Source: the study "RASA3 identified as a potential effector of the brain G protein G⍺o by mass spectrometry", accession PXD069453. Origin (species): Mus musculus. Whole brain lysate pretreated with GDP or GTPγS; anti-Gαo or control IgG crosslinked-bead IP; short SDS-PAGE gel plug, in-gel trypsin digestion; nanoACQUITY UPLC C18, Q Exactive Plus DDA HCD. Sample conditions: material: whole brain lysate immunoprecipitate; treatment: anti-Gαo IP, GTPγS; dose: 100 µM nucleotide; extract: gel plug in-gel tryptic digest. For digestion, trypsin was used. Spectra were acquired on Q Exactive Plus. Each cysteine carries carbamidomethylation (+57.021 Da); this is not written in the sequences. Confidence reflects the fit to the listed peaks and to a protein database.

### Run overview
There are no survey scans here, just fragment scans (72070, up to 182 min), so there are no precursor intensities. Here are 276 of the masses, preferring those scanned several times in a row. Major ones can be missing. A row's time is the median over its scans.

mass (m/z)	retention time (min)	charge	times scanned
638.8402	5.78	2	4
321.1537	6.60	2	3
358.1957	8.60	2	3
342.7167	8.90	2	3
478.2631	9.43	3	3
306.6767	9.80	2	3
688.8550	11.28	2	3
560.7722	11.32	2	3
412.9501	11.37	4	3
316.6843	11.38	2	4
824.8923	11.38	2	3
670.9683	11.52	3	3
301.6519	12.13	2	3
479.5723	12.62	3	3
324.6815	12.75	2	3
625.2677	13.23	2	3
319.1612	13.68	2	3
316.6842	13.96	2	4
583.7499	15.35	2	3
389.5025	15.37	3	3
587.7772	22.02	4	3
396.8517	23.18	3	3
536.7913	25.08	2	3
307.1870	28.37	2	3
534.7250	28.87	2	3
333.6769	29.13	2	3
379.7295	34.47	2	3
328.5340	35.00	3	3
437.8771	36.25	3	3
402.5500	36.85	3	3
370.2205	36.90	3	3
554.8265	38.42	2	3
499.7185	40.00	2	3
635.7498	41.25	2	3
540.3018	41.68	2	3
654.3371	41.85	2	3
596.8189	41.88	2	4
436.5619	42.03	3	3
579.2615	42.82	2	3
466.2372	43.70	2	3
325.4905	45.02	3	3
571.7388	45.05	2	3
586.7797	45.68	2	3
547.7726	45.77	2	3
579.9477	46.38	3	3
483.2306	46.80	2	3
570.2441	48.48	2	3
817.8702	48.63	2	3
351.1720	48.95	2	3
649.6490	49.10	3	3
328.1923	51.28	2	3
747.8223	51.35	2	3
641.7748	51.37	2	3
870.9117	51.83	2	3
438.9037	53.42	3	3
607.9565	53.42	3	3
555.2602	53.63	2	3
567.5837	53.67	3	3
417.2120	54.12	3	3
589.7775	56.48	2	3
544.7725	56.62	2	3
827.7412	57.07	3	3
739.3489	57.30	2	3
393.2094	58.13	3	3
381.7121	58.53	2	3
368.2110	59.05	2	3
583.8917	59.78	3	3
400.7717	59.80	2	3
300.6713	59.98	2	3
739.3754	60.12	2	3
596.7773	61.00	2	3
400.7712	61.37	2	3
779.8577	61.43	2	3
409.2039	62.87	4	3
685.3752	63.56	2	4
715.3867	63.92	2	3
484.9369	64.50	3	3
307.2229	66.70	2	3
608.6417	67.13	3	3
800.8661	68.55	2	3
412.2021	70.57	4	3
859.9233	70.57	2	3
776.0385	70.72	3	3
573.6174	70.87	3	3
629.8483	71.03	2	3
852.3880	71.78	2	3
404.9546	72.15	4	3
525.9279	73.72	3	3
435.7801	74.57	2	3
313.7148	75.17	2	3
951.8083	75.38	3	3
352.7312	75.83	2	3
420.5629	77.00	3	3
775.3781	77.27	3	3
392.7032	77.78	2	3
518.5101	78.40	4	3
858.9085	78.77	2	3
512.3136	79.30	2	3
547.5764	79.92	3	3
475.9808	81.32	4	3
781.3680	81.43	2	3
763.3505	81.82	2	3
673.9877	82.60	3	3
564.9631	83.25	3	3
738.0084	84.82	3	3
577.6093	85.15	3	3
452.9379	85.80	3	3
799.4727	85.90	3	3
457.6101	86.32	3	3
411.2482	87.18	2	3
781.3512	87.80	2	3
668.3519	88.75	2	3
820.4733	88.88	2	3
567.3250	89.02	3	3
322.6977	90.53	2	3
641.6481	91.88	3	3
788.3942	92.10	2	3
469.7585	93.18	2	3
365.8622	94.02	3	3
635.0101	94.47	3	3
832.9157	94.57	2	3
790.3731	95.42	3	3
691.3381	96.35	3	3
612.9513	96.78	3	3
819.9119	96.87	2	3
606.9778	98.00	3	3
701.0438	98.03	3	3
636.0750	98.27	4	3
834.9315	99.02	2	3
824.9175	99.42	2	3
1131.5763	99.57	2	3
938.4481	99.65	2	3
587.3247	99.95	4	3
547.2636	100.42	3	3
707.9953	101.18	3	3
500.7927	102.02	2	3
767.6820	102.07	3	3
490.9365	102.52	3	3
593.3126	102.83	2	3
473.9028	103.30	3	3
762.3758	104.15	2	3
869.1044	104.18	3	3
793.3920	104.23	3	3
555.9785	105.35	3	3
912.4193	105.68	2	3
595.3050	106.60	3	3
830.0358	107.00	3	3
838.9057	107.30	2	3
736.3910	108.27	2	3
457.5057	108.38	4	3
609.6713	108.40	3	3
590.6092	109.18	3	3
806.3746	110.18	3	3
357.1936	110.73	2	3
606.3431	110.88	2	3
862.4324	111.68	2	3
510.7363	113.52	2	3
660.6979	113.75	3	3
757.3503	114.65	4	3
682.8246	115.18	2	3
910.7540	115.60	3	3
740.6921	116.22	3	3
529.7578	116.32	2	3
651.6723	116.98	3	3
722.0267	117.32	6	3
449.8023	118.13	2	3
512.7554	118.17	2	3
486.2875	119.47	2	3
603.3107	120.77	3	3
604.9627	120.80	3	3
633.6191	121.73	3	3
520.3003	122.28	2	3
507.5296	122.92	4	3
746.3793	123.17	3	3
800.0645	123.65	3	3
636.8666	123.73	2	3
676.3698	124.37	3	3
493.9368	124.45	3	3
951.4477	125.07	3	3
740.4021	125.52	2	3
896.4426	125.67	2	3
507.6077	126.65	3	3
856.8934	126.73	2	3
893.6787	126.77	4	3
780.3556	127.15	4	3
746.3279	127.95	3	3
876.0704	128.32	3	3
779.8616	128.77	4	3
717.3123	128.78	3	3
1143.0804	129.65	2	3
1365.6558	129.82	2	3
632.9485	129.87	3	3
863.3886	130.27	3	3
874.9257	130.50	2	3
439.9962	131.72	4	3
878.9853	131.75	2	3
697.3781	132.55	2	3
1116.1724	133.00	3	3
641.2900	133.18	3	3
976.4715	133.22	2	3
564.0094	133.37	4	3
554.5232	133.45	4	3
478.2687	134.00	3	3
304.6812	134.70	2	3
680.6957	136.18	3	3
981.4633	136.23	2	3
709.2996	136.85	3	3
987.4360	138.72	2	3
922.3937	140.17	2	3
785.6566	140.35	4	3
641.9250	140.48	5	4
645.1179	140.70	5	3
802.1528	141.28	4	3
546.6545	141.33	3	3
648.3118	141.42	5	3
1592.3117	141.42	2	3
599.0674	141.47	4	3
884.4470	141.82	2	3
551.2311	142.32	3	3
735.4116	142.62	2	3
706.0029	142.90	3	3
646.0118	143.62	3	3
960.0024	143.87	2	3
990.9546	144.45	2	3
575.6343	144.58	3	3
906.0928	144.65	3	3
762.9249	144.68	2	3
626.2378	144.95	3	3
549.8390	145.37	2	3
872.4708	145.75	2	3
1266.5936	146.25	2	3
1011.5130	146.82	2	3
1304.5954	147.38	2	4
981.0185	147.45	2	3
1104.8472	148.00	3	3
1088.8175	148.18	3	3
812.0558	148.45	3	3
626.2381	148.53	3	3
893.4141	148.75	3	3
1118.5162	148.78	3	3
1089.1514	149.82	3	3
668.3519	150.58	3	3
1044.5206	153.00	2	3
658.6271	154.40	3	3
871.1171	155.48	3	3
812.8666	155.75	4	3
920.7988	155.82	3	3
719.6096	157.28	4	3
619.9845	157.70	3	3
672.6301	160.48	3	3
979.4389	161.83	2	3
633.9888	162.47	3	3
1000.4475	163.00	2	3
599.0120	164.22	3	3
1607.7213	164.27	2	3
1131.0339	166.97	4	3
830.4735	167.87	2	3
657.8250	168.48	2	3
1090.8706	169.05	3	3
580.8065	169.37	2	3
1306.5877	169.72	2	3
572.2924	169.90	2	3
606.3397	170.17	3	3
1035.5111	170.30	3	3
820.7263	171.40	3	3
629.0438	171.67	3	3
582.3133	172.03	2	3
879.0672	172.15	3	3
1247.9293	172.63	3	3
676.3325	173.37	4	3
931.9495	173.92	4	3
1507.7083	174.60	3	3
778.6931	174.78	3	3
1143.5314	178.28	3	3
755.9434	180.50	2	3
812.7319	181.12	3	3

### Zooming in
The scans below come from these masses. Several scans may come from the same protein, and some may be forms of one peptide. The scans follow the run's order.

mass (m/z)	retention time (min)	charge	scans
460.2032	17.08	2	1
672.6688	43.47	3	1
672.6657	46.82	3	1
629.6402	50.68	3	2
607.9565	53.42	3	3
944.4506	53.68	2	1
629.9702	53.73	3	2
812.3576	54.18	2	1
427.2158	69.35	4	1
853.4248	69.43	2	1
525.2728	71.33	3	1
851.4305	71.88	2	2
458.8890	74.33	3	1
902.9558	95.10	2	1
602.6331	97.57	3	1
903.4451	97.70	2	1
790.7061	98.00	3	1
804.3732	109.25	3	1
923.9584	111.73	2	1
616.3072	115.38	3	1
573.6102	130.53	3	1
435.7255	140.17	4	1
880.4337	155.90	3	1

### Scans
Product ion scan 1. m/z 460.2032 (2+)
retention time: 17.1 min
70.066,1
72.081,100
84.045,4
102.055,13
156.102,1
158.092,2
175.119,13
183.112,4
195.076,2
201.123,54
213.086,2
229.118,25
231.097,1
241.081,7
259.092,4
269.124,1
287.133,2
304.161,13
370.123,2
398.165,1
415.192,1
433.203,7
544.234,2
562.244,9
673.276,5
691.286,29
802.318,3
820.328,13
Annotated peaks: y1 +R = 175.12, y2 +E = 304.16, y3 +E = 433.20, y4 +E = 562.24, y5 +E = 691.29, y6 +E = 820.33, b2 +VE = 229.12, y1-NH3 = 158.09, y2-NH3 = 287.13, y3-H2O = 415.19, y4-H2O = 544.23, y5-H2O = 673.28, y6-H2O = 802.32, a2 = 201.12, internal-EE-CO = 231.10, internal-EE-H2O = 241.08, internal-EE = 259.09, imm V = 72.08, imm E-H2O = 84.05, imm E = 102.06
Sequence: VEEEEER (confident, 99%)
From: Myosin-10 (Myh10, Q61879) (or a close relative)

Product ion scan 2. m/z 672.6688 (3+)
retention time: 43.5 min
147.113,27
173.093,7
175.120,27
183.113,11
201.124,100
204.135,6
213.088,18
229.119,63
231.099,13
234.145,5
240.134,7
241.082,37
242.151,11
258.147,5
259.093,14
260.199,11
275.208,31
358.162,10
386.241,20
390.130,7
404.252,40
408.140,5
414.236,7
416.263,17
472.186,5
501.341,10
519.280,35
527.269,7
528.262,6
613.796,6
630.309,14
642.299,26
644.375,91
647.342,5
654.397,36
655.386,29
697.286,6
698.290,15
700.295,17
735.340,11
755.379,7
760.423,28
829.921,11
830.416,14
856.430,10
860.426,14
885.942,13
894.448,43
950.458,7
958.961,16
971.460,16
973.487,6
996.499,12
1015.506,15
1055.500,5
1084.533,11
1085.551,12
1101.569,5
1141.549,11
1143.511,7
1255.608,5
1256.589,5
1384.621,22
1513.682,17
Annotated peaks: y1 +K = 147.11, y2 +K = 275.21, y3 +E = 404.25, y4 +N(deam) = 519.28, y5 +Q = 647.34, y6 +L = 760.42, y13++ = 829.92, y14++ +E = 894.45, y15++ +E = 958.96, b2 +VE = 229.12, b3 +E = 358.16, b9 = 1143.51, b10 +I = 1256.59, y3-H2O = 386.24, y5-NH3 = 630.31, y14-NH3++ = 885.94, y15-NH3++ = 950.46, a2 = 201.12, internal-EE-CO = 231.10, internal-EK-H2O = 240.13, internal-EE-H2O = 241.08, internal-QI = 242.15, internal-EK = 258.15, internal-EE = 259.09, y13++ isotope = 830.42
Sequence: VEEEEERNQILQN(deam)EKK (confident, 99%)
From: Myosin-10 (Myh10, Q61879)

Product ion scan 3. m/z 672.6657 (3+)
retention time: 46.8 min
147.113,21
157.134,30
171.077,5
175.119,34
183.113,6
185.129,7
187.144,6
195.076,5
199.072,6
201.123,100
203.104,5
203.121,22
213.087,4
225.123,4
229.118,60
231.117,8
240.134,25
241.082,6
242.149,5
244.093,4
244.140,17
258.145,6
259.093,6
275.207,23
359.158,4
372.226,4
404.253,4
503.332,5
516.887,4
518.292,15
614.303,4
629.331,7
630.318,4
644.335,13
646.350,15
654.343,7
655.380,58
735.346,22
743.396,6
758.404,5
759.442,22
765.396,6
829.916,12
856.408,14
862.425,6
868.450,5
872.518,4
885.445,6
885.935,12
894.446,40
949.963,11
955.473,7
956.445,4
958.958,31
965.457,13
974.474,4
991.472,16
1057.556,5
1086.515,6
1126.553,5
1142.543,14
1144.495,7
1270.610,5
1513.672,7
The same precursor as scan 2, but 3 min later. A modification may sit on another residue here, which would move the fragments between the two sites. Recurring here: that scan's b2, y1, y2, y3, y13++, y14++ and y15++.
Annotated peaks: y1 +K = 147.11, y2 +K = 275.21, y3 +E = 404.25, y4 +N = 518.29, y5 +Q = 646.35, y6 +L = 759.44, y7 +I = 872.52, y12++ = 765.40, y13++ +E = 829.92, y14++ +E = 894.45, y15++ +E = 958.96, b2 +VE = 229.12, b9 = 1144.50, y5-NH3 = 629.33, y14-H2O++ = 885.45, y14-NH3++ = 885.94, y15-H2O++ = 949.96, a2 = 201.12, internal-EK-H2O = 240.13, internal-EE-H2O = 241.08, internal-QI = 242.15, internal-N(deam)Q = 244.09, internal-EK = 258.15, internal-EE = 259.09
Sequence: VEEEEERN(deam)QILQNEKK (likely, 65%); else VEEEEERNQ(deam)ILQNEKK (unlikely, 30%)
From: Myosin-10 (Myh10, Q61879)

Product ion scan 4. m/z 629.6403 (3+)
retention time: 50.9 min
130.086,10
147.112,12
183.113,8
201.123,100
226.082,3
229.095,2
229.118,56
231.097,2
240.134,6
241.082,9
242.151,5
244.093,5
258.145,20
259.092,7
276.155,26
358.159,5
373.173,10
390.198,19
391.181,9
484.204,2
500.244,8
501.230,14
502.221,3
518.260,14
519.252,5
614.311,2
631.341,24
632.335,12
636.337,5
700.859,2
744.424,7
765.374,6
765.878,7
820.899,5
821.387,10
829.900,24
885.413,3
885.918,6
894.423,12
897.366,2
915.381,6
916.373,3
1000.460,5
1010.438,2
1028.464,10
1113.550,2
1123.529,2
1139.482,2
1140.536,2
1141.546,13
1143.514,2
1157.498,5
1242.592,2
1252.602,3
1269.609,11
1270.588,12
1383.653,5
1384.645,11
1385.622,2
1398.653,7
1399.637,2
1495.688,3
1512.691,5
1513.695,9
Against scan 2, this peptide measures about 129.09 Da lighter. Recurring here: that scan's b2, b3 and y1. Shifted by that mass, divided by the ion's charge: that scan's y4 to 390.20 (y3 here), y5 to 518.26 (y4 here), y6 to 631.34 (y5 here), y13++ to 765.37 (y12++ here), y14++ to 829.90 (y13++ here).
Annotated peaks: y1 +K = 147.11, y2 +E = 276.16, y3 +N = 390.20, y4 +Q = 518.26, y5 +L = 631.34, y6 +I = 744.42, y10++ = 636.34, y11++ +E = 700.86, y12++ +E = 765.37, y13++ +E = 829.90, y14++ +E = 894.42, b2 +VE = 229.12, b3 +E = 358.16, y1-NH3 = 130.09, y2-H2O = 258.15, y3-NH3 = 373.17, y4-H2O = 500.24, y4-NH3 = 501.23, y5-NH3 = 614.31, y13-H2O++ = 820.90, y13-NH3++ = 821.39, y14-H2O++ = 885.41, y14-NH3++ = 885.92, a2 = 201.12, internal-NE-H2O = 226.08, internal-EE-CO = 231.10, internal-EE-H2O = 241.08, internal-QI = 242.15, internal-NE = 244.09, internal-EE = 259.09, y12++ isotope = 765.88
Sequence: VEEEEERNQILQNEK (confident, 99%)
From: Myosin-10 (Myh10, Q61879)

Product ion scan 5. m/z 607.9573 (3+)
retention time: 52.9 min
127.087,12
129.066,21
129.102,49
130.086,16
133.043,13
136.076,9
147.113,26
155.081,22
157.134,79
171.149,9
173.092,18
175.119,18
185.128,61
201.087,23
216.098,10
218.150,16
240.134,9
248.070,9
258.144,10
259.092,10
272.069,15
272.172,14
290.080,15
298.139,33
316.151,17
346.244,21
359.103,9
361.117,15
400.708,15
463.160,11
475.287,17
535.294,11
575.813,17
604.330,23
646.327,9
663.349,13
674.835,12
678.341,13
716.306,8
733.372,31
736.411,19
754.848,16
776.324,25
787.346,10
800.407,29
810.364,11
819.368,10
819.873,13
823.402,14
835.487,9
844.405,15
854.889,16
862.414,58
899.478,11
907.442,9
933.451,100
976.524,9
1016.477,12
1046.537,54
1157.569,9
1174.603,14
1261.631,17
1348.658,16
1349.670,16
Annotated peaks: y1 +K = 147.11, y2 +A = 218.15, y3 +K = 346.24, y4 +E = 475.29, y5 +E = 604.33, y6 +E = 733.37, y7 +E = 862.41, y8 +A = 933.45, y9 +L = 1046.54, y10 +Q = 1174.60, y11 +S = 1261.63, y12 +S = 1348.66, y12++ = 674.84, y13++ +C = 754.85, y14++ +E = 819.37, y15++ +A = 854.89, b2 +IA = 185.13, b7 = 776.32, y1-H2O = 129.10, y1-NH3 = 130.09, y7-H2O = 844.41, y10-NH3 = 1157.57, y14-H2O++ = 810.36, a2 = 157.13, internal-AE-CO = 173.09, internal-AE = 201.09, internal-SQ = 216.10, internal-EK-H2O = 240.13, internal-CS = 248.07, internal-EK = 258.14, internal-EE = 259.09, internal-EC-H2O = 272.07, internal-EC = 290.08, internal-AEC = 361.12, internal-CSSQ = 463.16, imm C(cam) = 133.04, y14++ isotope = 819.87, y12 isotope = 1349.67
Sequence: IAECSSQLAEEEEKAK (confident, 99%)
From: Myosin-10 (Myh10, Q61879)

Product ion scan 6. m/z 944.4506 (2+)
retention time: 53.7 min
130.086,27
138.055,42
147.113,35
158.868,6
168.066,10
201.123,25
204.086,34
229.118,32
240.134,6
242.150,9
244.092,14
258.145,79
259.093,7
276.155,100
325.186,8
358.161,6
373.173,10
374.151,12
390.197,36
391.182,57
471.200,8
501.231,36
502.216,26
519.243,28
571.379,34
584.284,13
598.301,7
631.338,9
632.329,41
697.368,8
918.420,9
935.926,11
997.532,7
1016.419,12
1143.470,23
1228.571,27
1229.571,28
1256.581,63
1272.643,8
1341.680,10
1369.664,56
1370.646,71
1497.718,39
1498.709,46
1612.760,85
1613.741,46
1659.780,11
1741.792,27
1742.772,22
Relative to scan 4, the neutral mass is about 0.99 Da heavier. Recurring here: scan 4's b2, b3, y1 and y2. Moved by the same mass: that scan's y3 to 391.18, y4 to 519.24, y5 to 632.33.
Annotated peaks: y1 +K = 147.11, y2 +E = 276.16, y3 +N(deam) = 391.18, y4 +Q = 519.24, y5 +L = 632.33, y10 = 1272.64, y13 +EEE = 1659.78, b2 +VE = 229.12, b3 +E = 358.16, b10 = 1256.58, b11 +L = 1369.66, b12 +Q = 1497.72, b13 +N(deam) = 1612.76, b14 +E = 1741.79, y1-NH3 = 130.09, y2-H2O = 258.15, y3-H2O = 373.17, y3-NH3 = 374.15, y4-H2O = 501.23, y4-NH3 = 502.22, a2 = 201.12, prec-NH3++ = 935.93, internal-QI = 242.15, internal-QN(deam) = 244.09, internal-EE = 259.09, b12 isotope = 1498.71
Sequence: VEEEEERNQILQN(deam)EK (probable, 95%)
From: Myosin-10 (Myh10, Q61879)

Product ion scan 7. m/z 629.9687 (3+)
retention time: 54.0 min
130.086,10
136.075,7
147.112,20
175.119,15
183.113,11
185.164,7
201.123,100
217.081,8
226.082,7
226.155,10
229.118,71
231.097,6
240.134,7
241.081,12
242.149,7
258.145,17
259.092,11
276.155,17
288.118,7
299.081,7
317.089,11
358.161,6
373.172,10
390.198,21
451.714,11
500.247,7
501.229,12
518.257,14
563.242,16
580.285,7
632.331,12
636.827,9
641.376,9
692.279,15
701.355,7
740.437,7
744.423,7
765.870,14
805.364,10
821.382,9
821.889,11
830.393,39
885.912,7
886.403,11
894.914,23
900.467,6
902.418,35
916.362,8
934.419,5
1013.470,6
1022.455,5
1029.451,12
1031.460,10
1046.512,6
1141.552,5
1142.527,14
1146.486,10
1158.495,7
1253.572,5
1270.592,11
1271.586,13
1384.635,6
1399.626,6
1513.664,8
Same neutral mass as scan 6, in a different charge state and at about the same time. A modification may sit on another residue here, which would move the fragments between the two sites. Shared peaks include that scan's b2, b3, y1 and y2.
Annotated peaks: y1 +K = 147.11, y2 +E = 276.16, y3 +N = 390.20, y4 +Q = 518.26, y6 +IL = 744.42, y10++ = 636.83, y11++ +E = 701.36, y12++ +E = 765.87, y13++ +E = 830.39, y14++ +E = 894.91, b2 +VE = 229.12, b3 +E = 358.16, y1-NH3 = 130.09, y2-H2O = 258.15, y3-NH3 = 373.17, y4-H2O = 500.25, y4-NH3 = 501.23, y13-H2O++ = 821.38, y14-H2O++ = 885.91, y14-NH3++ = 886.40, a2 = 201.12, internal-EE-CO = 231.10, internal-EE-H2O = 241.08, internal-QI = 242.15, internal-EE = 259.09, y13-H2O++ isotope = 821.89
Sequence: VEEEEERN(deam)QILQNEK (possible, 60%); else VEEEEERNQ(deam)ILQNEK (unlikely, 35%)
From: Myosin-10 (Myh10, Q61879)

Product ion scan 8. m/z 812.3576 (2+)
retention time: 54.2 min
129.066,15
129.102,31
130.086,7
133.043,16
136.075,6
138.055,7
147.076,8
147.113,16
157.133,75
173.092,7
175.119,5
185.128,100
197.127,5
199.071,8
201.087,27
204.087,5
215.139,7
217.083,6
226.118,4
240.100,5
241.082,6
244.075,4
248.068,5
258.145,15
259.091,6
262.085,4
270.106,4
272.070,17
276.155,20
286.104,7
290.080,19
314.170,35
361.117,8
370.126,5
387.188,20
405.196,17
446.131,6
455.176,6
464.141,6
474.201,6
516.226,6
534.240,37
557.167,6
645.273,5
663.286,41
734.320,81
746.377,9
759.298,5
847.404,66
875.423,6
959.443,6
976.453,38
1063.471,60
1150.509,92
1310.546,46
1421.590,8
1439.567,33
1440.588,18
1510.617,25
Compared with scan 5, this peptide measures about 198.15 Da lighter. The peaks in common include scan 5's b2 and y1. Moved by the same mass: scan 5's y10 to 976.45 (y8 here), y11 to 1063.47 (y9 here), y12 to 1150.51 (y10 here).
Annotated peaks: y1 +K = 147.11, y2 +E = 276.16, y3 +E = 405.20, y4 +E = 534.24, y5 +E = 663.29, y6 +A = 734.32, y7 +L = 847.40, y8 +Q(deam) = 976.45, y9 +S = 1063.47, y10 +S = 1150.51, y11 +C = 1310.55, y12 +E = 1439.57, y13 +A = 1510.62, b2 +IA = 185.13, b3 +E = 314.17, b4 +C = 474.20, y1-H2O = 129.10, y1-NH3 = 130.09, y2-H2O = 258.15, y3-H2O = 387.19, y4-H2O = 516.23, y5-H2O = 645.27, y12-H2O = 1421.59, b7-H2O = 759.30, a2 = 157.13, internal-AE-CO = 173.09, internal-SQ(deam)-H2O = 199.07, internal-AE = 201.09, internal-SQ(deam) = 217.08, internal-EE-H2O = 241.08, internal-CS = 248.07, internal-EE = 259.09, internal-EC-CO = 262.09, internal-EC-H2O = 272.07, internal-EC = 290.08, internal-AEC = 361.12, internal-ECSS = 464.14, imm C(cam) = 133.04
Sequence: IAECSSQ(deam)LAEEEEK (confident, 99%)
From: Myosin-10 (Myh10, Q61879)

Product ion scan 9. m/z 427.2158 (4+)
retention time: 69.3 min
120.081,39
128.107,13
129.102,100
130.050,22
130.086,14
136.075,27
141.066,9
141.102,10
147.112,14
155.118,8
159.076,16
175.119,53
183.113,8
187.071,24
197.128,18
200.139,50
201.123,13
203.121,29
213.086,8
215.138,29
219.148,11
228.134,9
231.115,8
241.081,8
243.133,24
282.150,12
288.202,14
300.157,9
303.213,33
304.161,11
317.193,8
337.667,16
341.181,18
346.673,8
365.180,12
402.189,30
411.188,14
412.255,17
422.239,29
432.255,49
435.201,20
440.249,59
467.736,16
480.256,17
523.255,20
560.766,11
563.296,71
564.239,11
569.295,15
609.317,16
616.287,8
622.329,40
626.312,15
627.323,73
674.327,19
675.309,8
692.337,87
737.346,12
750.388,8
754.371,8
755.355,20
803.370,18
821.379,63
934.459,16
Annotated peaks: y1 +K = 147.11, y2 +R = 303.21, y3 +E = 432.26, y4 +M = 563.30, y4++ = 282.15, y5 +E = 692.34, y5++ = 346.67, y6 +E = 821.38, y7 +L = 934.46, y7++ = 467.74, y9++ +GE = 560.77, y1-H2O = 129.10, y1-NH3 = 130.09, y5-H2O = 674.33, y5-NH3 = 675.31, y5-H2O++ = 337.67, y6-H2O = 803.37, y6-H2O++ = 402.19, y8-H2O++ = 523.26, y10-H2O++ = 616.29, b2-NH3 = 213.09, b3-NH3 = 341.18, b4-NH3 = 440.25, b5-NH3 = 569.30, b6-NH3 = 626.31, b7-H2O = 754.37, b7-NH3 = 755.36, internal-EG-CO = 159.08, internal-EG = 187.07, internal-EL-CO = 215.14, internal-EL = 243.13
Sequence: QTKVEGELEEMERK (confident, 99%)
From: Myosin-10 (Myh10, Q61879)

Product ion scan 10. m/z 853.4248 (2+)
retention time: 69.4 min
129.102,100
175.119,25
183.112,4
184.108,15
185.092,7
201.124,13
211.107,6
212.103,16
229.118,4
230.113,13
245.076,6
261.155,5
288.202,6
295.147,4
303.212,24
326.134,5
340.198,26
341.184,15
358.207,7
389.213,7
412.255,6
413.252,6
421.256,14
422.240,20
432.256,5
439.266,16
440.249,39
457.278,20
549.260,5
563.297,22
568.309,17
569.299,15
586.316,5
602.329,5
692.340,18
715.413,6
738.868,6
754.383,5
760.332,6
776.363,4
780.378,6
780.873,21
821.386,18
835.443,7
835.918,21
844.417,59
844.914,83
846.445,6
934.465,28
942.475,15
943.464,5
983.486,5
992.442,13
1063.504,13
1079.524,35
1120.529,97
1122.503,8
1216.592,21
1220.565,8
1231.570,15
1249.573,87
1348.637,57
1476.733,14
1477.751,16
Same neutral mass as scan 9, in a different charge state and at about the same time. Recurring here: scan 9's y2, y3, y4, y5, y6 and y7.
Annotated peaks: y2 +RK = 303.21, y3 +E = 432.26, y4 +M = 563.30, y5 +E = 692.34, y6 +E = 821.39, y7 +L = 934.47, y8 +E = 1063.50, y9 +G = 1120.53, y10 +E = 1249.57, y11 +V = 1348.64, y12 +K = 1476.73, y12++ = 738.87, b2 +QT = 230.11, b3 +K = 358.21, b4 +V = 457.28, b5 +E = 586.32, b13++ = 780.38, y1-H2O = 129.10, y10-H2O = 1231.57, y13-NH3++ = 780.87, b2-H2O = 212.10, b3-H2O = 340.20, b3-NH3 = 341.18, b4-H2O = 439.27, b4-NH3 = 440.25, b5-H2O = 568.31, b5-NH3 = 569.30, b7-H2O = 754.38, prec-H2O++ = 844.42, prec-NH3++ = 844.91, internal-VE-CO = 201.12, internal-VE-H2O = 211.11, internal-VE = 229.12
Sequence: QTKVEGELEEMERK (confident, 99%)
From: Myosin-10 (Myh10, Q61879)

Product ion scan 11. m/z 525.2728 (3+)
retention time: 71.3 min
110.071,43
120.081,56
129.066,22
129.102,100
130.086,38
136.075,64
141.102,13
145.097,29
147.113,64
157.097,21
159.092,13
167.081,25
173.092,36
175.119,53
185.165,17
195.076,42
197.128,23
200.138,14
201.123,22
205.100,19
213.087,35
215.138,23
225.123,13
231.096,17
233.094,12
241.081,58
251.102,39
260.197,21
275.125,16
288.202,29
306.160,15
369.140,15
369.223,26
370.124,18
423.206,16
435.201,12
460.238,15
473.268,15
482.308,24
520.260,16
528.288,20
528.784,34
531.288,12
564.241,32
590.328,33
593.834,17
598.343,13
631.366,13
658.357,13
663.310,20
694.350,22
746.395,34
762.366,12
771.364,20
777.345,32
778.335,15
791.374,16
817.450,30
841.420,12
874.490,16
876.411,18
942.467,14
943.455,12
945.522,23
Annotated peaks: y1 +K = 147.11, y2 +L = 260.20, y5 +EEL = 631.37, y6 +D = 746.40, y7 +K = 874.49, y8 +A = 945.52, y8++ = 473.27, y10++ +LQ = 593.83, y11++ +E = 658.36, y1-H2O = 129.10, y1-NH3 = 130.09, y9-H2O++ = 528.29, y9-NH3++ = 528.78, b2-H2O = 241.08, b3-H2O = 370.12, a2 = 231.10
Sequence: EEELQAKDEELLK (confident, 99%)
From: Myosin-10 (Myh10, Q61879)

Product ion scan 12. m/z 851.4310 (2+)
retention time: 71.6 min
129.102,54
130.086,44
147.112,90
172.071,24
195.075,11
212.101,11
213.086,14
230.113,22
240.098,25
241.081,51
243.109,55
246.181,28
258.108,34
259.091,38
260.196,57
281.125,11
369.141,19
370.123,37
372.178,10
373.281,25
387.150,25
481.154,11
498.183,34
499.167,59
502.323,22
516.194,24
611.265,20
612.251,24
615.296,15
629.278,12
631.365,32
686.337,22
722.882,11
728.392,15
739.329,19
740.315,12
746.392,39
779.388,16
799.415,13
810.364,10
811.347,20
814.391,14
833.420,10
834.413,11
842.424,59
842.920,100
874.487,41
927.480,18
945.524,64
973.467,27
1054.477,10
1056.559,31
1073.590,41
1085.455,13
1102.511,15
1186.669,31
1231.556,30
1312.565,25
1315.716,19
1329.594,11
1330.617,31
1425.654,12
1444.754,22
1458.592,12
Compared with scan 11, the neutral mass is about 128.05 Da heavier. Recurring here: scan 11's y1, y2, y5, y6, y7 and y8.
Annotated peaks: y1 +K = 147.11, y2 +L = 260.20, y3 +L = 373.28, y4 +E = 502.32, y5 +E = 631.37, y6 +D = 746.39, y7 +K = 874.49, y8 +A = 945.52, y9 +Q = 1073.59, y10 +L = 1186.67, y11 +E = 1315.72, y12 +E = 1444.75, y12++ = 722.88, b2 +QE = 258.11, b3 +E = 387.15, b4 +E = 516.19, b5 +L = 629.28, y1-H2O = 129.10, y1-NH3 = 130.09, y9-NH3 = 1056.56, b2-H2O = 240.10, b2-NH3 = 241.08, b3-H2O = 369.14, b3-NH3 = 370.12, b4-H2O = 498.18, b4-NH3 = 499.17, b5-H2O = 611.27, b5-NH3 = 612.25, b6-H2O = 739.33, b6-NH3 = 740.32, b7-H2O = 810.36, b7-NH3 = 811.35, b9-NH3 = 1054.48, b11-NH3 = 1312.57, a2 = 230.11, prec-H2O++ = 842.42, prec-NH3++ = 842.92, internal-EE = 259.09, internal-EEL = 372.18
Sequence: QEEELQAKDEELLK (confident, 99%)
From: Myosin-10 (Myh10, Q61879)
Probable second peptide in the scan: GNAMVEEGHFAAEDVK, 2+, precursor 852.39. Ions: b2 = 172.07, b3 = 243.11, y2 = 246.18, y7 = 779.39, y9 = 973.47, y10 = 1102.51, y11 = 1231.56, b14 = 1458.59

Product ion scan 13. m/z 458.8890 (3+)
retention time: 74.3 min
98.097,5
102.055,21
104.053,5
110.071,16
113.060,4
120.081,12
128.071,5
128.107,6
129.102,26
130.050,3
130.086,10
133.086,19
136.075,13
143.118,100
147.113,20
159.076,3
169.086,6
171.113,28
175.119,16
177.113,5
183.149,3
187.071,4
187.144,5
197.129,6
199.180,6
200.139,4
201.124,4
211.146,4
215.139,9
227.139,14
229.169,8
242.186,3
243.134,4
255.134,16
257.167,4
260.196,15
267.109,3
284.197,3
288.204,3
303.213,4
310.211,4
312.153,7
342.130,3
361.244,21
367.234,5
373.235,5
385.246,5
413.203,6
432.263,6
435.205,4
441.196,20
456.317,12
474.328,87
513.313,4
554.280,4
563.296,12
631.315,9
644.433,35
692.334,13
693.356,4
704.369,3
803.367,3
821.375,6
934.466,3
Compared with scan 9, this peptide measures about 331.19 Da lighter. Shared peaks include that scan's y1, y2, y4, y5, y6 and y7.
Annotated peaks: y1 +K = 147.11, y2 +R = 303.21, y4 +ME = 563.30, y5 +E = 692.33, y6 +E = 821.38, y7 +L = 934.47, b2 +(+26)-VE = 255.13, b3 +G = 312.15, b4 +E = 441.20, b5 +L = 554.28, y1-H2O = 129.10, y1-NH3 = 130.09, y6-H2O = 803.37, a1 = 98.10, a2 = 227.14, a4 = 413.20, imm E = 102.06, imm M = 104.05
Sequence: (+26)-VEGELEEMERK (probable, 90%)
From: Myosin-10 (Myh10, Q61879)

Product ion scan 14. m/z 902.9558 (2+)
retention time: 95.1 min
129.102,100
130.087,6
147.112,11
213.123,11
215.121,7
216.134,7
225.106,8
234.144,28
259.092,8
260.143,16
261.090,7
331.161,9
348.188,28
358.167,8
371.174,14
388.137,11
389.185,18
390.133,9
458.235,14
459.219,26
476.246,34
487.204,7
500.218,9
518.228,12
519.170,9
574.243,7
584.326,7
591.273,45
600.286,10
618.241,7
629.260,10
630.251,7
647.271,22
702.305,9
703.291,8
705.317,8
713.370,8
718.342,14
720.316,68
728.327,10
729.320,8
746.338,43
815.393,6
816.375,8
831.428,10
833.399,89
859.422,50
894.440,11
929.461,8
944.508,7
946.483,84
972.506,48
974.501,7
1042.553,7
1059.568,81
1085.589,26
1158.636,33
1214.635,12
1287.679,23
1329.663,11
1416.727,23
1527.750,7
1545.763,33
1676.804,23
Annotated peaks: y1 +K = 147.11, y2 +S = 234.14, y3 +N = 348.19, y4 +Q = 476.25, y5 +D = 591.27, y6 +E = 720.32, y7 +L = 833.40, y8 +L = 946.48, y9 +L = 1059.57, y10 +V = 1158.64, y11 +E = 1287.68, y12 +E = 1416.73, y13 +E = 1545.76, y14 +M = 1676.80, b2 +KM = 260.14, b3 +E = 389.19, b4 +E = 518.23, b5 +E = 647.27, b6 +V = 746.34, b7 +L = 859.42, b8 +L = 972.51, b9 +L = 1085.59, b10 +E = 1214.64, b11 +D = 1329.66, y1-H2O = 129.10, y1-NH3 = 130.09, y2-H2O = 216.13, y3-NH3 = 331.16, y4-H2O = 458.24, y4-NH3 = 459.22, y5-NH3 = 574.24, y6-H2O = 702.31, y6-NH3 = 703.29, y7-H2O = 815.39, y7-NH3 = 816.38, y8-NH3 = 929.46, y13-H2O = 1527.75, b3-H2O = 371.17, b4-H2O = 500.22, b5-H2O = 629.26, b6-H2O = 728.33, a6 = 718.34, a7 = 831.43, a8 = 944.51, prec-NH3++ = 894.44, internal-EE = 259.09, internal-ME = 261.09, internal-EEE = 388.14, internal-MEE = 390.13, internal-EEEV = 487.20
Sequence: KMEEEVLLLEDQNSK (confident, 99%)
From: Myosin-10 (Myh10, Q61879)

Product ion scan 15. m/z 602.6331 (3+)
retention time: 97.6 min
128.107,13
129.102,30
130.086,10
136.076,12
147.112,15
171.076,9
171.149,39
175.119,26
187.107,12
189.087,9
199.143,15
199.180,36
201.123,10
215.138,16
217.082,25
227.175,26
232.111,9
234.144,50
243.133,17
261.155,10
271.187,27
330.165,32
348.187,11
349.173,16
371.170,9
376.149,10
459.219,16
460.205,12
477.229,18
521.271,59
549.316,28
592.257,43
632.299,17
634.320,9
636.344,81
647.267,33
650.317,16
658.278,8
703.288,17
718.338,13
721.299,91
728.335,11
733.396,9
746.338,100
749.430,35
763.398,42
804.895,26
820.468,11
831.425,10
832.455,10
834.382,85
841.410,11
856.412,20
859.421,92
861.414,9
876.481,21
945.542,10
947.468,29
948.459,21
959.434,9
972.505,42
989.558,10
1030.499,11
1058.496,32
Against scan 14, this peptide measures about 0.98 Da heavier. Recurring here: that scan's b5, b6, b7, b8, y1 and y2. Moved by the same mass: scan 14's y3 to 349.17, y4 to 477.23, y5 to 592.26, y6 to 721.30, y7 to 834.38.
Annotated peaks: y1 +K = 147.11, y2 +S = 234.14, y3 +N(deam) = 349.17, y4 +Q = 477.23, y5 +D = 592.26, y6 +E = 721.30, y7 +L = 834.38, y8 +L = 947.47, b5 = 647.27, b6 +V = 746.34, b7 +L = 859.42, b8 +L = 972.51, y1-H2O = 129.10, y1-NH3 = 130.09, y4-H2O = 459.22, y4-NH3 = 460.21, y6-H2O = 703.29, b3-H2O = 371.17, b7-H2O = 841.41, a6 = 718.34, a7 = 831.43, internal-LL-CO = 199.18, internal-LE-CO = 215.14, internal-LL = 227.18, internal-LE = 243.13
Sequence: KMEEEVLLLEDQN(deam)SK (probable, 90%); else KMEEEVLLLEDQ(deam)NSK (unlikely, 10%)
From: Myosin-10 (Myh10, Q61879)

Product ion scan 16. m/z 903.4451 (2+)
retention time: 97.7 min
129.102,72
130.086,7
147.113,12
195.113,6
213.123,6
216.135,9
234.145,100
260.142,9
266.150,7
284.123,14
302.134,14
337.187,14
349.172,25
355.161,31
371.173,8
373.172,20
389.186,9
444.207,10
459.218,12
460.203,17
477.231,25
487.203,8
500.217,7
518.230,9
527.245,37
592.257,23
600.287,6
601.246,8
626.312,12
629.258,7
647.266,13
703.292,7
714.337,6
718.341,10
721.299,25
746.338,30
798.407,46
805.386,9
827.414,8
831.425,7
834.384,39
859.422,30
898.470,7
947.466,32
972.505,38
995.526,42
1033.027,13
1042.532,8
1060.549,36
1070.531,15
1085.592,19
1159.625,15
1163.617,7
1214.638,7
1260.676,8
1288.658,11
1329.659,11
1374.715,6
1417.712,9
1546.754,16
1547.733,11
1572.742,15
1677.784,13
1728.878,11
The same neutral mass as scan 15, at another charge and at about the same time. Recurring here: that scan's y1, y2, y3, y4, y5, y6, y7 and y8.
Annotated peaks: y1 +K = 147.11, y2 +S = 234.15, y3 +N(deam) = 349.17, y4 +Q = 477.23, y5 +D = 592.26, y6 +E = 721.30, y7 +L = 834.38, y8 +L = 947.47, y9 +L = 1060.55, y10 +V = 1159.63, y11 +E = 1288.66, y12 +E = 1417.71, y13 +E = 1546.75, y14 +M = 1677.78, b2 +KM = 260.14, b3 +E = 389.19, b4 +E = 518.23, b5 +E = 647.27, b6 +V = 746.34, b7 +L = 859.42, b8 +L = 972.51, b9 +L = 1085.59, b10 +E = 1214.64, b11 +D = 1329.66, b13 +QN(deam) = 1572.74, y1-H2O = 129.10, y1-NH3 = 130.09, y2-H2O = 216.14, y4-H2O = 459.22, y4-NH3 = 460.20, y6-H2O = 703.29, y9-H2O = 1042.53, b3-H2O = 371.17, b4-H2O = 500.22, b5-H2O = 629.26, a6 = 718.34, a7 = 831.43, internal-EEEV = 487.20
Sequence: KMEEEVLLLEDQN(deam)SK (confident, 99%)
From: Myosin-10 (Myh10, Q61879)

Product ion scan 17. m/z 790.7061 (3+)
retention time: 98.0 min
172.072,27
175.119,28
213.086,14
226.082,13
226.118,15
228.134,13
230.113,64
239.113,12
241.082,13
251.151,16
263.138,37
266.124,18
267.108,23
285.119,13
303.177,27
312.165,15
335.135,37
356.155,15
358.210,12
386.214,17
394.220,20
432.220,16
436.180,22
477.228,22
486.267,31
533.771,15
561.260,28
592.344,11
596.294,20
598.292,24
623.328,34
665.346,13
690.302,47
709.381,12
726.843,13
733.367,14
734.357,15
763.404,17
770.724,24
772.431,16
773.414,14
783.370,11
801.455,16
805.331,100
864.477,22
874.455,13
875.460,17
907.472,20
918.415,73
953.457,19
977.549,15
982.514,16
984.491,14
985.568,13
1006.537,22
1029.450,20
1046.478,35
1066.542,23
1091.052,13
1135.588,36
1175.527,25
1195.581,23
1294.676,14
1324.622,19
Annotated peaks: y1 +R = 175.12, y3 +GA = 303.18, y4 +E = 432.22, y5 +E = 561.26, y6 +E = 690.30, y7 +D = 805.33, y8 +L = 918.42, y9 +Q = 1046.48, y10 +E = 1175.53, b5 = 596.29, b6 +I = 709.38, b8 +Q(deam)D = 953.46, b8++ = 477.23, b9 +L = 1066.54, b9++ = 533.77, b10 +E = 1195.58, b10++ = 598.29, b11 +E = 1324.62, b12++ +Q = 726.84, y9-NH3 = 1029.45, internal-HI = 251.15
Sequence: KMQAHIQ(deam)DLEEQLDEEEGAR (probable, 85%)
From: Myosin-10 (Myh10, Q61879)

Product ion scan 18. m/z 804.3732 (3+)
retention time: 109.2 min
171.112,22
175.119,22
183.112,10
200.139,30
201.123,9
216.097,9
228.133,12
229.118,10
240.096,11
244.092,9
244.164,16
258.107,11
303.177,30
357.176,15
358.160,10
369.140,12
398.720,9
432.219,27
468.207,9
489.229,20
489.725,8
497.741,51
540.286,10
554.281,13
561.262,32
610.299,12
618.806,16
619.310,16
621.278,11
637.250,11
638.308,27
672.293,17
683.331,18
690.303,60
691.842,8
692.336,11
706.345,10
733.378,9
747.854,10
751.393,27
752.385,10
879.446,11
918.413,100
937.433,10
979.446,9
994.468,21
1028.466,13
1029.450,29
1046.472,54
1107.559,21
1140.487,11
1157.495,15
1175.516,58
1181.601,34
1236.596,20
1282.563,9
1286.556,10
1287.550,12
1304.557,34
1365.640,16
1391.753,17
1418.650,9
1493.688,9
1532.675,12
Relative to scan 17, the neutral mass is about 41.00 Da heavier. The peaks in common include scan 17's y1, y3, y4, y5, y6, y8, y9 and y10. Shifted by that mass, divided by the ion's charge: that scan's b8 to 994.47, b8++ to 497.74, b9 to 1107.56, b9++ to 554.28, b10 to 1236.60.
Annotated peaks: y1 +R = 175.12, y3 +GA = 303.18, y4 +E = 432.22, y5 +E = 561.26, y6 +E = 690.30, y8 +LD = 918.41, y9 +Q = 1046.47, y10 +E = 1175.52, y11 +E = 1304.56, y13 +DL = 1532.68, b1 +(ac)-K = 171.11, b5 = 638.31, b6 +I = 751.39, b7 +Q = 879.45, b8 +D = 994.47, b8++ = 497.74, b9 +L = 1107.56, b9++ = 554.28, b10 +E = 1236.60, b10++ = 618.81, b11 +E = 1365.64, b11++ = 683.33, b12 +Q = 1493.69, y6-H2O = 672.29, y9-H2O = 1028.47, y9-NH3 = 1029.45, y10-H2O = 1157.50, y11-H2O = 1286.56, b5-NH3 = 621.28, b6-H2O = 733.38, b8-NH3++ = 489.23, b10-NH3++ = 610.30, internal-DL-CO = 201.12, internal-QD-CO = 216.10, internal-DL = 229.12, internal-EQ-H2O = 240.10, internal-QD = 244.09, internal-EQ = 258.11, internal-IQD = 357.18, internal-DLE = 358.16, b10++ isotope = 619.31, y11-H2O isotope = 1287.55
Sequence: (ac)-KMQAHIQDLEEQLDEEEGAR (probable, 90%)
From: Myosin-10 (Myh10, Q61879)

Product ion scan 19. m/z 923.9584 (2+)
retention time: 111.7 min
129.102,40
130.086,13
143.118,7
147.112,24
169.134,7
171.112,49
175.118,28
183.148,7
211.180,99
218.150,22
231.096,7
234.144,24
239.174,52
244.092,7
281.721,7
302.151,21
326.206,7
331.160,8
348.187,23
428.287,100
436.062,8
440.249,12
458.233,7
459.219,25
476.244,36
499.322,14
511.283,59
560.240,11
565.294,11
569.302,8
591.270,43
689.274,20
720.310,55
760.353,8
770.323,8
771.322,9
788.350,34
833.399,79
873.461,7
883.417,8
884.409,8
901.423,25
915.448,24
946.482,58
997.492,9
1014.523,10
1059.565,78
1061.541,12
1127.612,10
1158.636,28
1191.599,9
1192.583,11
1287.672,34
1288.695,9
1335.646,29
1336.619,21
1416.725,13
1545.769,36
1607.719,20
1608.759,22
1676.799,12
Against scan 14, the neutral mass is about 42.01 Da heavier. The peaks in common include scan 14's y7, y8, y9, y10, y11, y12, y13 and y14. Shifted by that mass: that scan's b2 to 302.15, b4 to 560.24, b5 to 689.27, b6 to 788.35, b7 to 901.42.
Annotated peaks: y1 +K = 147.11, y2 +S = 234.14, y3 +N = 348.19, y4 +Q = 476.24, y5 +D = 591.27, y6 +E = 720.31, y7 +L = 833.40, y8 +L = 946.48, y9 +L = 1059.57, y10 +V = 1158.64, y11 +E = 1287.67, y12 +E = 1416.73, y13 +E = 1545.77, y14 +M = 1676.80, b1 +(ac)-K = 171.11, b2 +M = 302.15, b4 +EE = 560.24, b5 +E = 689.27, b6 +V = 788.35, b7 +L = 901.42, b8 +L = 1014.52, b9 +L = 1127.61, y1-H2O = 129.10, y1-NH3 = 130.09, y3-NH3 = 331.16, y4-H2O = 458.23, y4-NH3 = 459.22, b6-NH3 = 771.32, b7-H2O = 883.42, b7-NH3 = 884.41, b8-NH3 = 997.49, a1 = 143.12, a6 = 760.35, prec-NH3++ = 915.45, internal-DQ = 244.09
Sequence: (ac)-KMEEEVLLLEDQNSK (probable, 90%)
From: Myosin-10 (Myh10, Q61879)

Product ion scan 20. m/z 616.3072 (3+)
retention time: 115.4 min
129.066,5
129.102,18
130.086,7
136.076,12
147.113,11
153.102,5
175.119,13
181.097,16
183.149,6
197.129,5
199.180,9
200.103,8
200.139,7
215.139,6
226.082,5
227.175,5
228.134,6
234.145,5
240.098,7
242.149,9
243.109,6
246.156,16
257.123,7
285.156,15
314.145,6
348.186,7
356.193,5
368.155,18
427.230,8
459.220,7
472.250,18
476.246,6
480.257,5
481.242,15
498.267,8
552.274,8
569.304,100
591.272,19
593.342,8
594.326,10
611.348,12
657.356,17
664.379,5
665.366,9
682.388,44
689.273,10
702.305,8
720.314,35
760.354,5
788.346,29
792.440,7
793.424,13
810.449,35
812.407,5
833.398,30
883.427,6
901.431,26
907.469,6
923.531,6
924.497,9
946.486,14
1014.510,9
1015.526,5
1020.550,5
Annotated peaks: y1 +K = 147.11, y2 +S = 234.15, y3 +N = 348.19, y4 +Q = 476.25, y5 +D = 591.27, y6 +E = 720.31, y7 +L = 833.40, y8 +L = 946.49, b5 = 689.27, b6 +V = 788.35, b7 +L = 901.43, b8 +L = 1014.51, y1-H2O = 129.10, y1-NH3 = 130.09, y4-NH3 = 459.22, y6-H2O = 702.31, b7-H2O = 883.43, a6 = 760.35
Sequence: (ac)-KMEEEVLLLEDQNSK (unlikely, 30%); else K(ac)MEEEVLLLEDQNSK (unlikely, 10%)
From: Myosin-10 (Myh10, Q61879), if the peptide is right

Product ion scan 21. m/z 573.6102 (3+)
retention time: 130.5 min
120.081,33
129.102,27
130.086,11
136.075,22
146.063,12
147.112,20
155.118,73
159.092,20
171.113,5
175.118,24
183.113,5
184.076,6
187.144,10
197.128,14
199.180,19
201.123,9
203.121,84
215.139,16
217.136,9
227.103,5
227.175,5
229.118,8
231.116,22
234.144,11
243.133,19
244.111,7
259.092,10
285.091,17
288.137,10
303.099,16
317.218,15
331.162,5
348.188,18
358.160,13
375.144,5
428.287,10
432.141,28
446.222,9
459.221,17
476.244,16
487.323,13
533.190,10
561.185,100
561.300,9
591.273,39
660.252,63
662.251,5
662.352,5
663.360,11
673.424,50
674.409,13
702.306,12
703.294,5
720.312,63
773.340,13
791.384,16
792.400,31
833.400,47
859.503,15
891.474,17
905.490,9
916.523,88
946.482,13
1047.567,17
Compared with scan 14, this peptide measures about 86.09 Da lighter. Recurring here: scan 14's y1, y2, y3, y4, y5, y6, y7 and y8. Moved by the same mass: that scan's b3 to 303.10 (b2 here), b4 to 432.14 (b3 here), b5 to 561.19 (b4 here), b6 to 660.25 (b5 here), b7 to 773.34 (b6 here).
Annotated peaks: y1 +K = 147.11, y2 +S = 234.14, y3 +N = 348.19, y4 +Q = 476.24, y5 +D = 591.27, y6 +E = 720.31, y7 +L = 833.40, y8 +L = 946.48, b2 +(+26)-M(ox)E = 303.10, b3 +E = 432.14, b4 +E = 561.19, b5 +V = 660.25, b6 +L = 773.34, y1-H2O = 129.10, y1-NH3 = 130.09, y3-NH3 = 331.16, y4-NH3 = 459.22, y6-H2O = 702.31, y6-NH3 = 703.29, b2-H2O = 285.09, a1 = 146.06, a4 = 533.19, internal-EEV = 358.16
Sequence: (+26)-M(ox)EEEVLLLEDQNSK (probable, 90%)
From: Myosin-10 (Myh10, Q61879)

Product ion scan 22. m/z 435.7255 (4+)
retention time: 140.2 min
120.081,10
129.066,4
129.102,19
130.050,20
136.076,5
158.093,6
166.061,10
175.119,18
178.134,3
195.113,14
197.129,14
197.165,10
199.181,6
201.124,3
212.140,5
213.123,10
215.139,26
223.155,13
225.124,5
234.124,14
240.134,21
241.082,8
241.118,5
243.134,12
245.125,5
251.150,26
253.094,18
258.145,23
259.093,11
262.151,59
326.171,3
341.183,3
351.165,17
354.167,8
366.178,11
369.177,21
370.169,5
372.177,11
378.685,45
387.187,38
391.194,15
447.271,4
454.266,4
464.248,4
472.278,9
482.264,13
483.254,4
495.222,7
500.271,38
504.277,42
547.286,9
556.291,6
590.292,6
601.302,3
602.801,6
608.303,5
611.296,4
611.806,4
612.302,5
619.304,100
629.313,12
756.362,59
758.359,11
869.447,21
Annotated peaks: y1 +R = 175.12, y2 +S = 262.15, y3 +E = 391.19, y4 +L = 504.28, y5 +D = 619.30, y6 +H = 756.36, y6++ = 378.69, y7 +L = 869.45, y9++ +EI = 556.29, b2 +KQ(deam) = 258.15, b3 +E = 387.19, b4 +L = 500.27, b5 +E = 629.31, b6 +E = 758.36, y1-NH3 = 158.09, y2-NH3 = 245.13, y6-NH3++ = 370.17, y9-H2O++ = 547.29, y10-H2O++ = 611.81, y10-NH3++ = 612.30, b2-H2O = 240.13, b2-NH3 = 241.12, b3-H2O = 369.18, b4-H2O = 482.26, a4 = 472.28, internal-EL-CO = 215.14, internal-LH-CO = 223.16, internal-EL-H2O = 225.12, internal-Q(deam)E-H2O = 241.08, internal-EL = 243.13, internal-LH = 251.15, internal-HD = 253.09, internal-Q(deam)E = 259.09, internal-Q(deam)EL-H2O = 354.17, internal-LHD = 366.18, internal-Q(deam)EL = 372.18, internal-HDLE = 495.22
Sequence: KQ(deam)ELEEILHDLESR (confident, 99%)
From: Myosin-10 (Myh10, Q61879)

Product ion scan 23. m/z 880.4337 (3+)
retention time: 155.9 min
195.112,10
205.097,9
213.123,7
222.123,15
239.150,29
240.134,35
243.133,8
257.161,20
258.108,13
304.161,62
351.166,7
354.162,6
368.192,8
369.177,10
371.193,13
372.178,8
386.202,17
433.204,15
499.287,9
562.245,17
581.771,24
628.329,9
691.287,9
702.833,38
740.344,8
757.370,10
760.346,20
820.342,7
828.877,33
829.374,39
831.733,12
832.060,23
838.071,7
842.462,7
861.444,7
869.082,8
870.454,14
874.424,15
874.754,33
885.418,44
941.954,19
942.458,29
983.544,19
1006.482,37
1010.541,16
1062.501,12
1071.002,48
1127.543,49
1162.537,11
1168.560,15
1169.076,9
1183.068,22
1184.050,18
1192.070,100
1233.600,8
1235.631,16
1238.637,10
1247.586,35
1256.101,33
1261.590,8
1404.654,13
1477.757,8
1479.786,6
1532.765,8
Against scan 1, the neutral mass is about 1719.89 Da heavier. Recurring here: that scan's y2, y3, y4, y5 and y6.
Annotated peaks: y2 +ER = 304.16, y3 +E = 433.20, y4 +E = 562.25, y5 +E = 691.29, y6 +E = 820.34, y9 +SRV = 1162.54, y9++ = 581.77, y11 +LE = 1404.65, y11++ = 702.83, y12++ +D = 760.35, y13++ +H = 828.88, y14++ +L = 885.42, y15++ +I = 941.95, y16++ +E = 1006.48, y17++ +E = 1071.00, y18++ +L = 1127.54, y19++ +E = 1192.07, y20++ +Q = 1256.10, b2 +KQ = 257.16, b3 +E = 386.20, b4 +L = 499.29, b5 +E = 628.33, b6 +E = 757.37, b7 +I = 870.45, b8 +L = 983.54, b10 +HD = 1235.63, b12 +LE = 1477.76, b19++ = 1168.56, y17-NH3++ = 1062.50, y19-H2O++ = 1183.07, y20-NH3++ = 1247.59, b2-H2O = 239.15, b2-NH3 = 240.13, b3-H2O = 368.19, b3-NH3 = 369.18, b6-NH3 = 740.34, a7 = 842.46, prec-H2O+++ = 874.42, prec-NH3+++ = 874.75, internal-EL = 243.13, internal-QE = 258.11, internal-QEL = 371.19, internal-ELE = 372.18, y13++ isotope = 829.37, y15++ isotope = 942.46
Sequence: KQELEEILHDLESRVEEEEER (confident, 99%)
From: Myosin-10 (Myh10, Q61879)

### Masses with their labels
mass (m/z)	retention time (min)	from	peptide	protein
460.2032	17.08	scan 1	VEEEEER	Myh10 (or a close relative)
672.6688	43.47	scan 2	VEEEEERNQILQN(deam)EKK	Myh10
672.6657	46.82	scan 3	VEEEEERN(deam)QILQNEKK (site uncertain)	Myh10
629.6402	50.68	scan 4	VEEEEERNQILQNEK	Myh10
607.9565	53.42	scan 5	IAECSSQLAEEEEKAK	Myh10
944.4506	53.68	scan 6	VEEEEERNQILQN(deam)EK	Myh10
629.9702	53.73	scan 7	VEEEEERN(deam)QILQNEK (site uncertain)	Myh10
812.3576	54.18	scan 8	IAECSSQ(deam)LAEEEEK	Myh10
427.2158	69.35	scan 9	QTKVEGELEEMERK	Myh10
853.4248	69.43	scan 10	QTKVEGELEEMERK	Myh10
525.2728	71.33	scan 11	EEELQAKDEELLK	Myh10
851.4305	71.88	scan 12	QEEELQAKDEELLK	Myh10
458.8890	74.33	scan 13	(+26)-VEGELEEMERK	Myh10
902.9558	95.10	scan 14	KMEEEVLLLEDQNSK	Myh10
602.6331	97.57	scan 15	KMEEEVLLLEDQN(deam)SK (site uncertain)	Myh10
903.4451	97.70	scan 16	KMEEEVLLLEDQN(deam)SK	Myh10
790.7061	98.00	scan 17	KMQAHIQ(deam)DLEEQLDEEEGAR	Myh10
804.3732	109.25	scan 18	(ac)-KMQAHIQDLEEQLDEEEGAR	Myh10
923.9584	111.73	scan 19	(ac)-KMEEEVLLLEDQNSK	Myh10
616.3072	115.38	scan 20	(ac)-KMEEEVLLLEDQNSK (only a guess)	Myh10, if the peptide is right
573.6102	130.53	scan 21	(+26)-M(ox)EEEVLLLEDQNSK	Myh10
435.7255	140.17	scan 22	KQ(deam)ELEEILHDLESR	Myh10
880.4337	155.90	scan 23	KQELEEILHDLESRVEEEEER	Myh10

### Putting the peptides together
- Scans 1, 2, 3, 4, 5, 6, 7, 8, 9, 10, 11, 12, 13, 14, 15, 16, 17, 18, 19, 21, 22 and 23: 14 peptides of Myosin-10 (Myh10, Q61879). These scans cover residues 850-863, 868-881, 917-966, 982-996 and 1008-1023 of its 1976 residues. 1 of the peptides could also come from a close relative. Scan 20 may belong here too.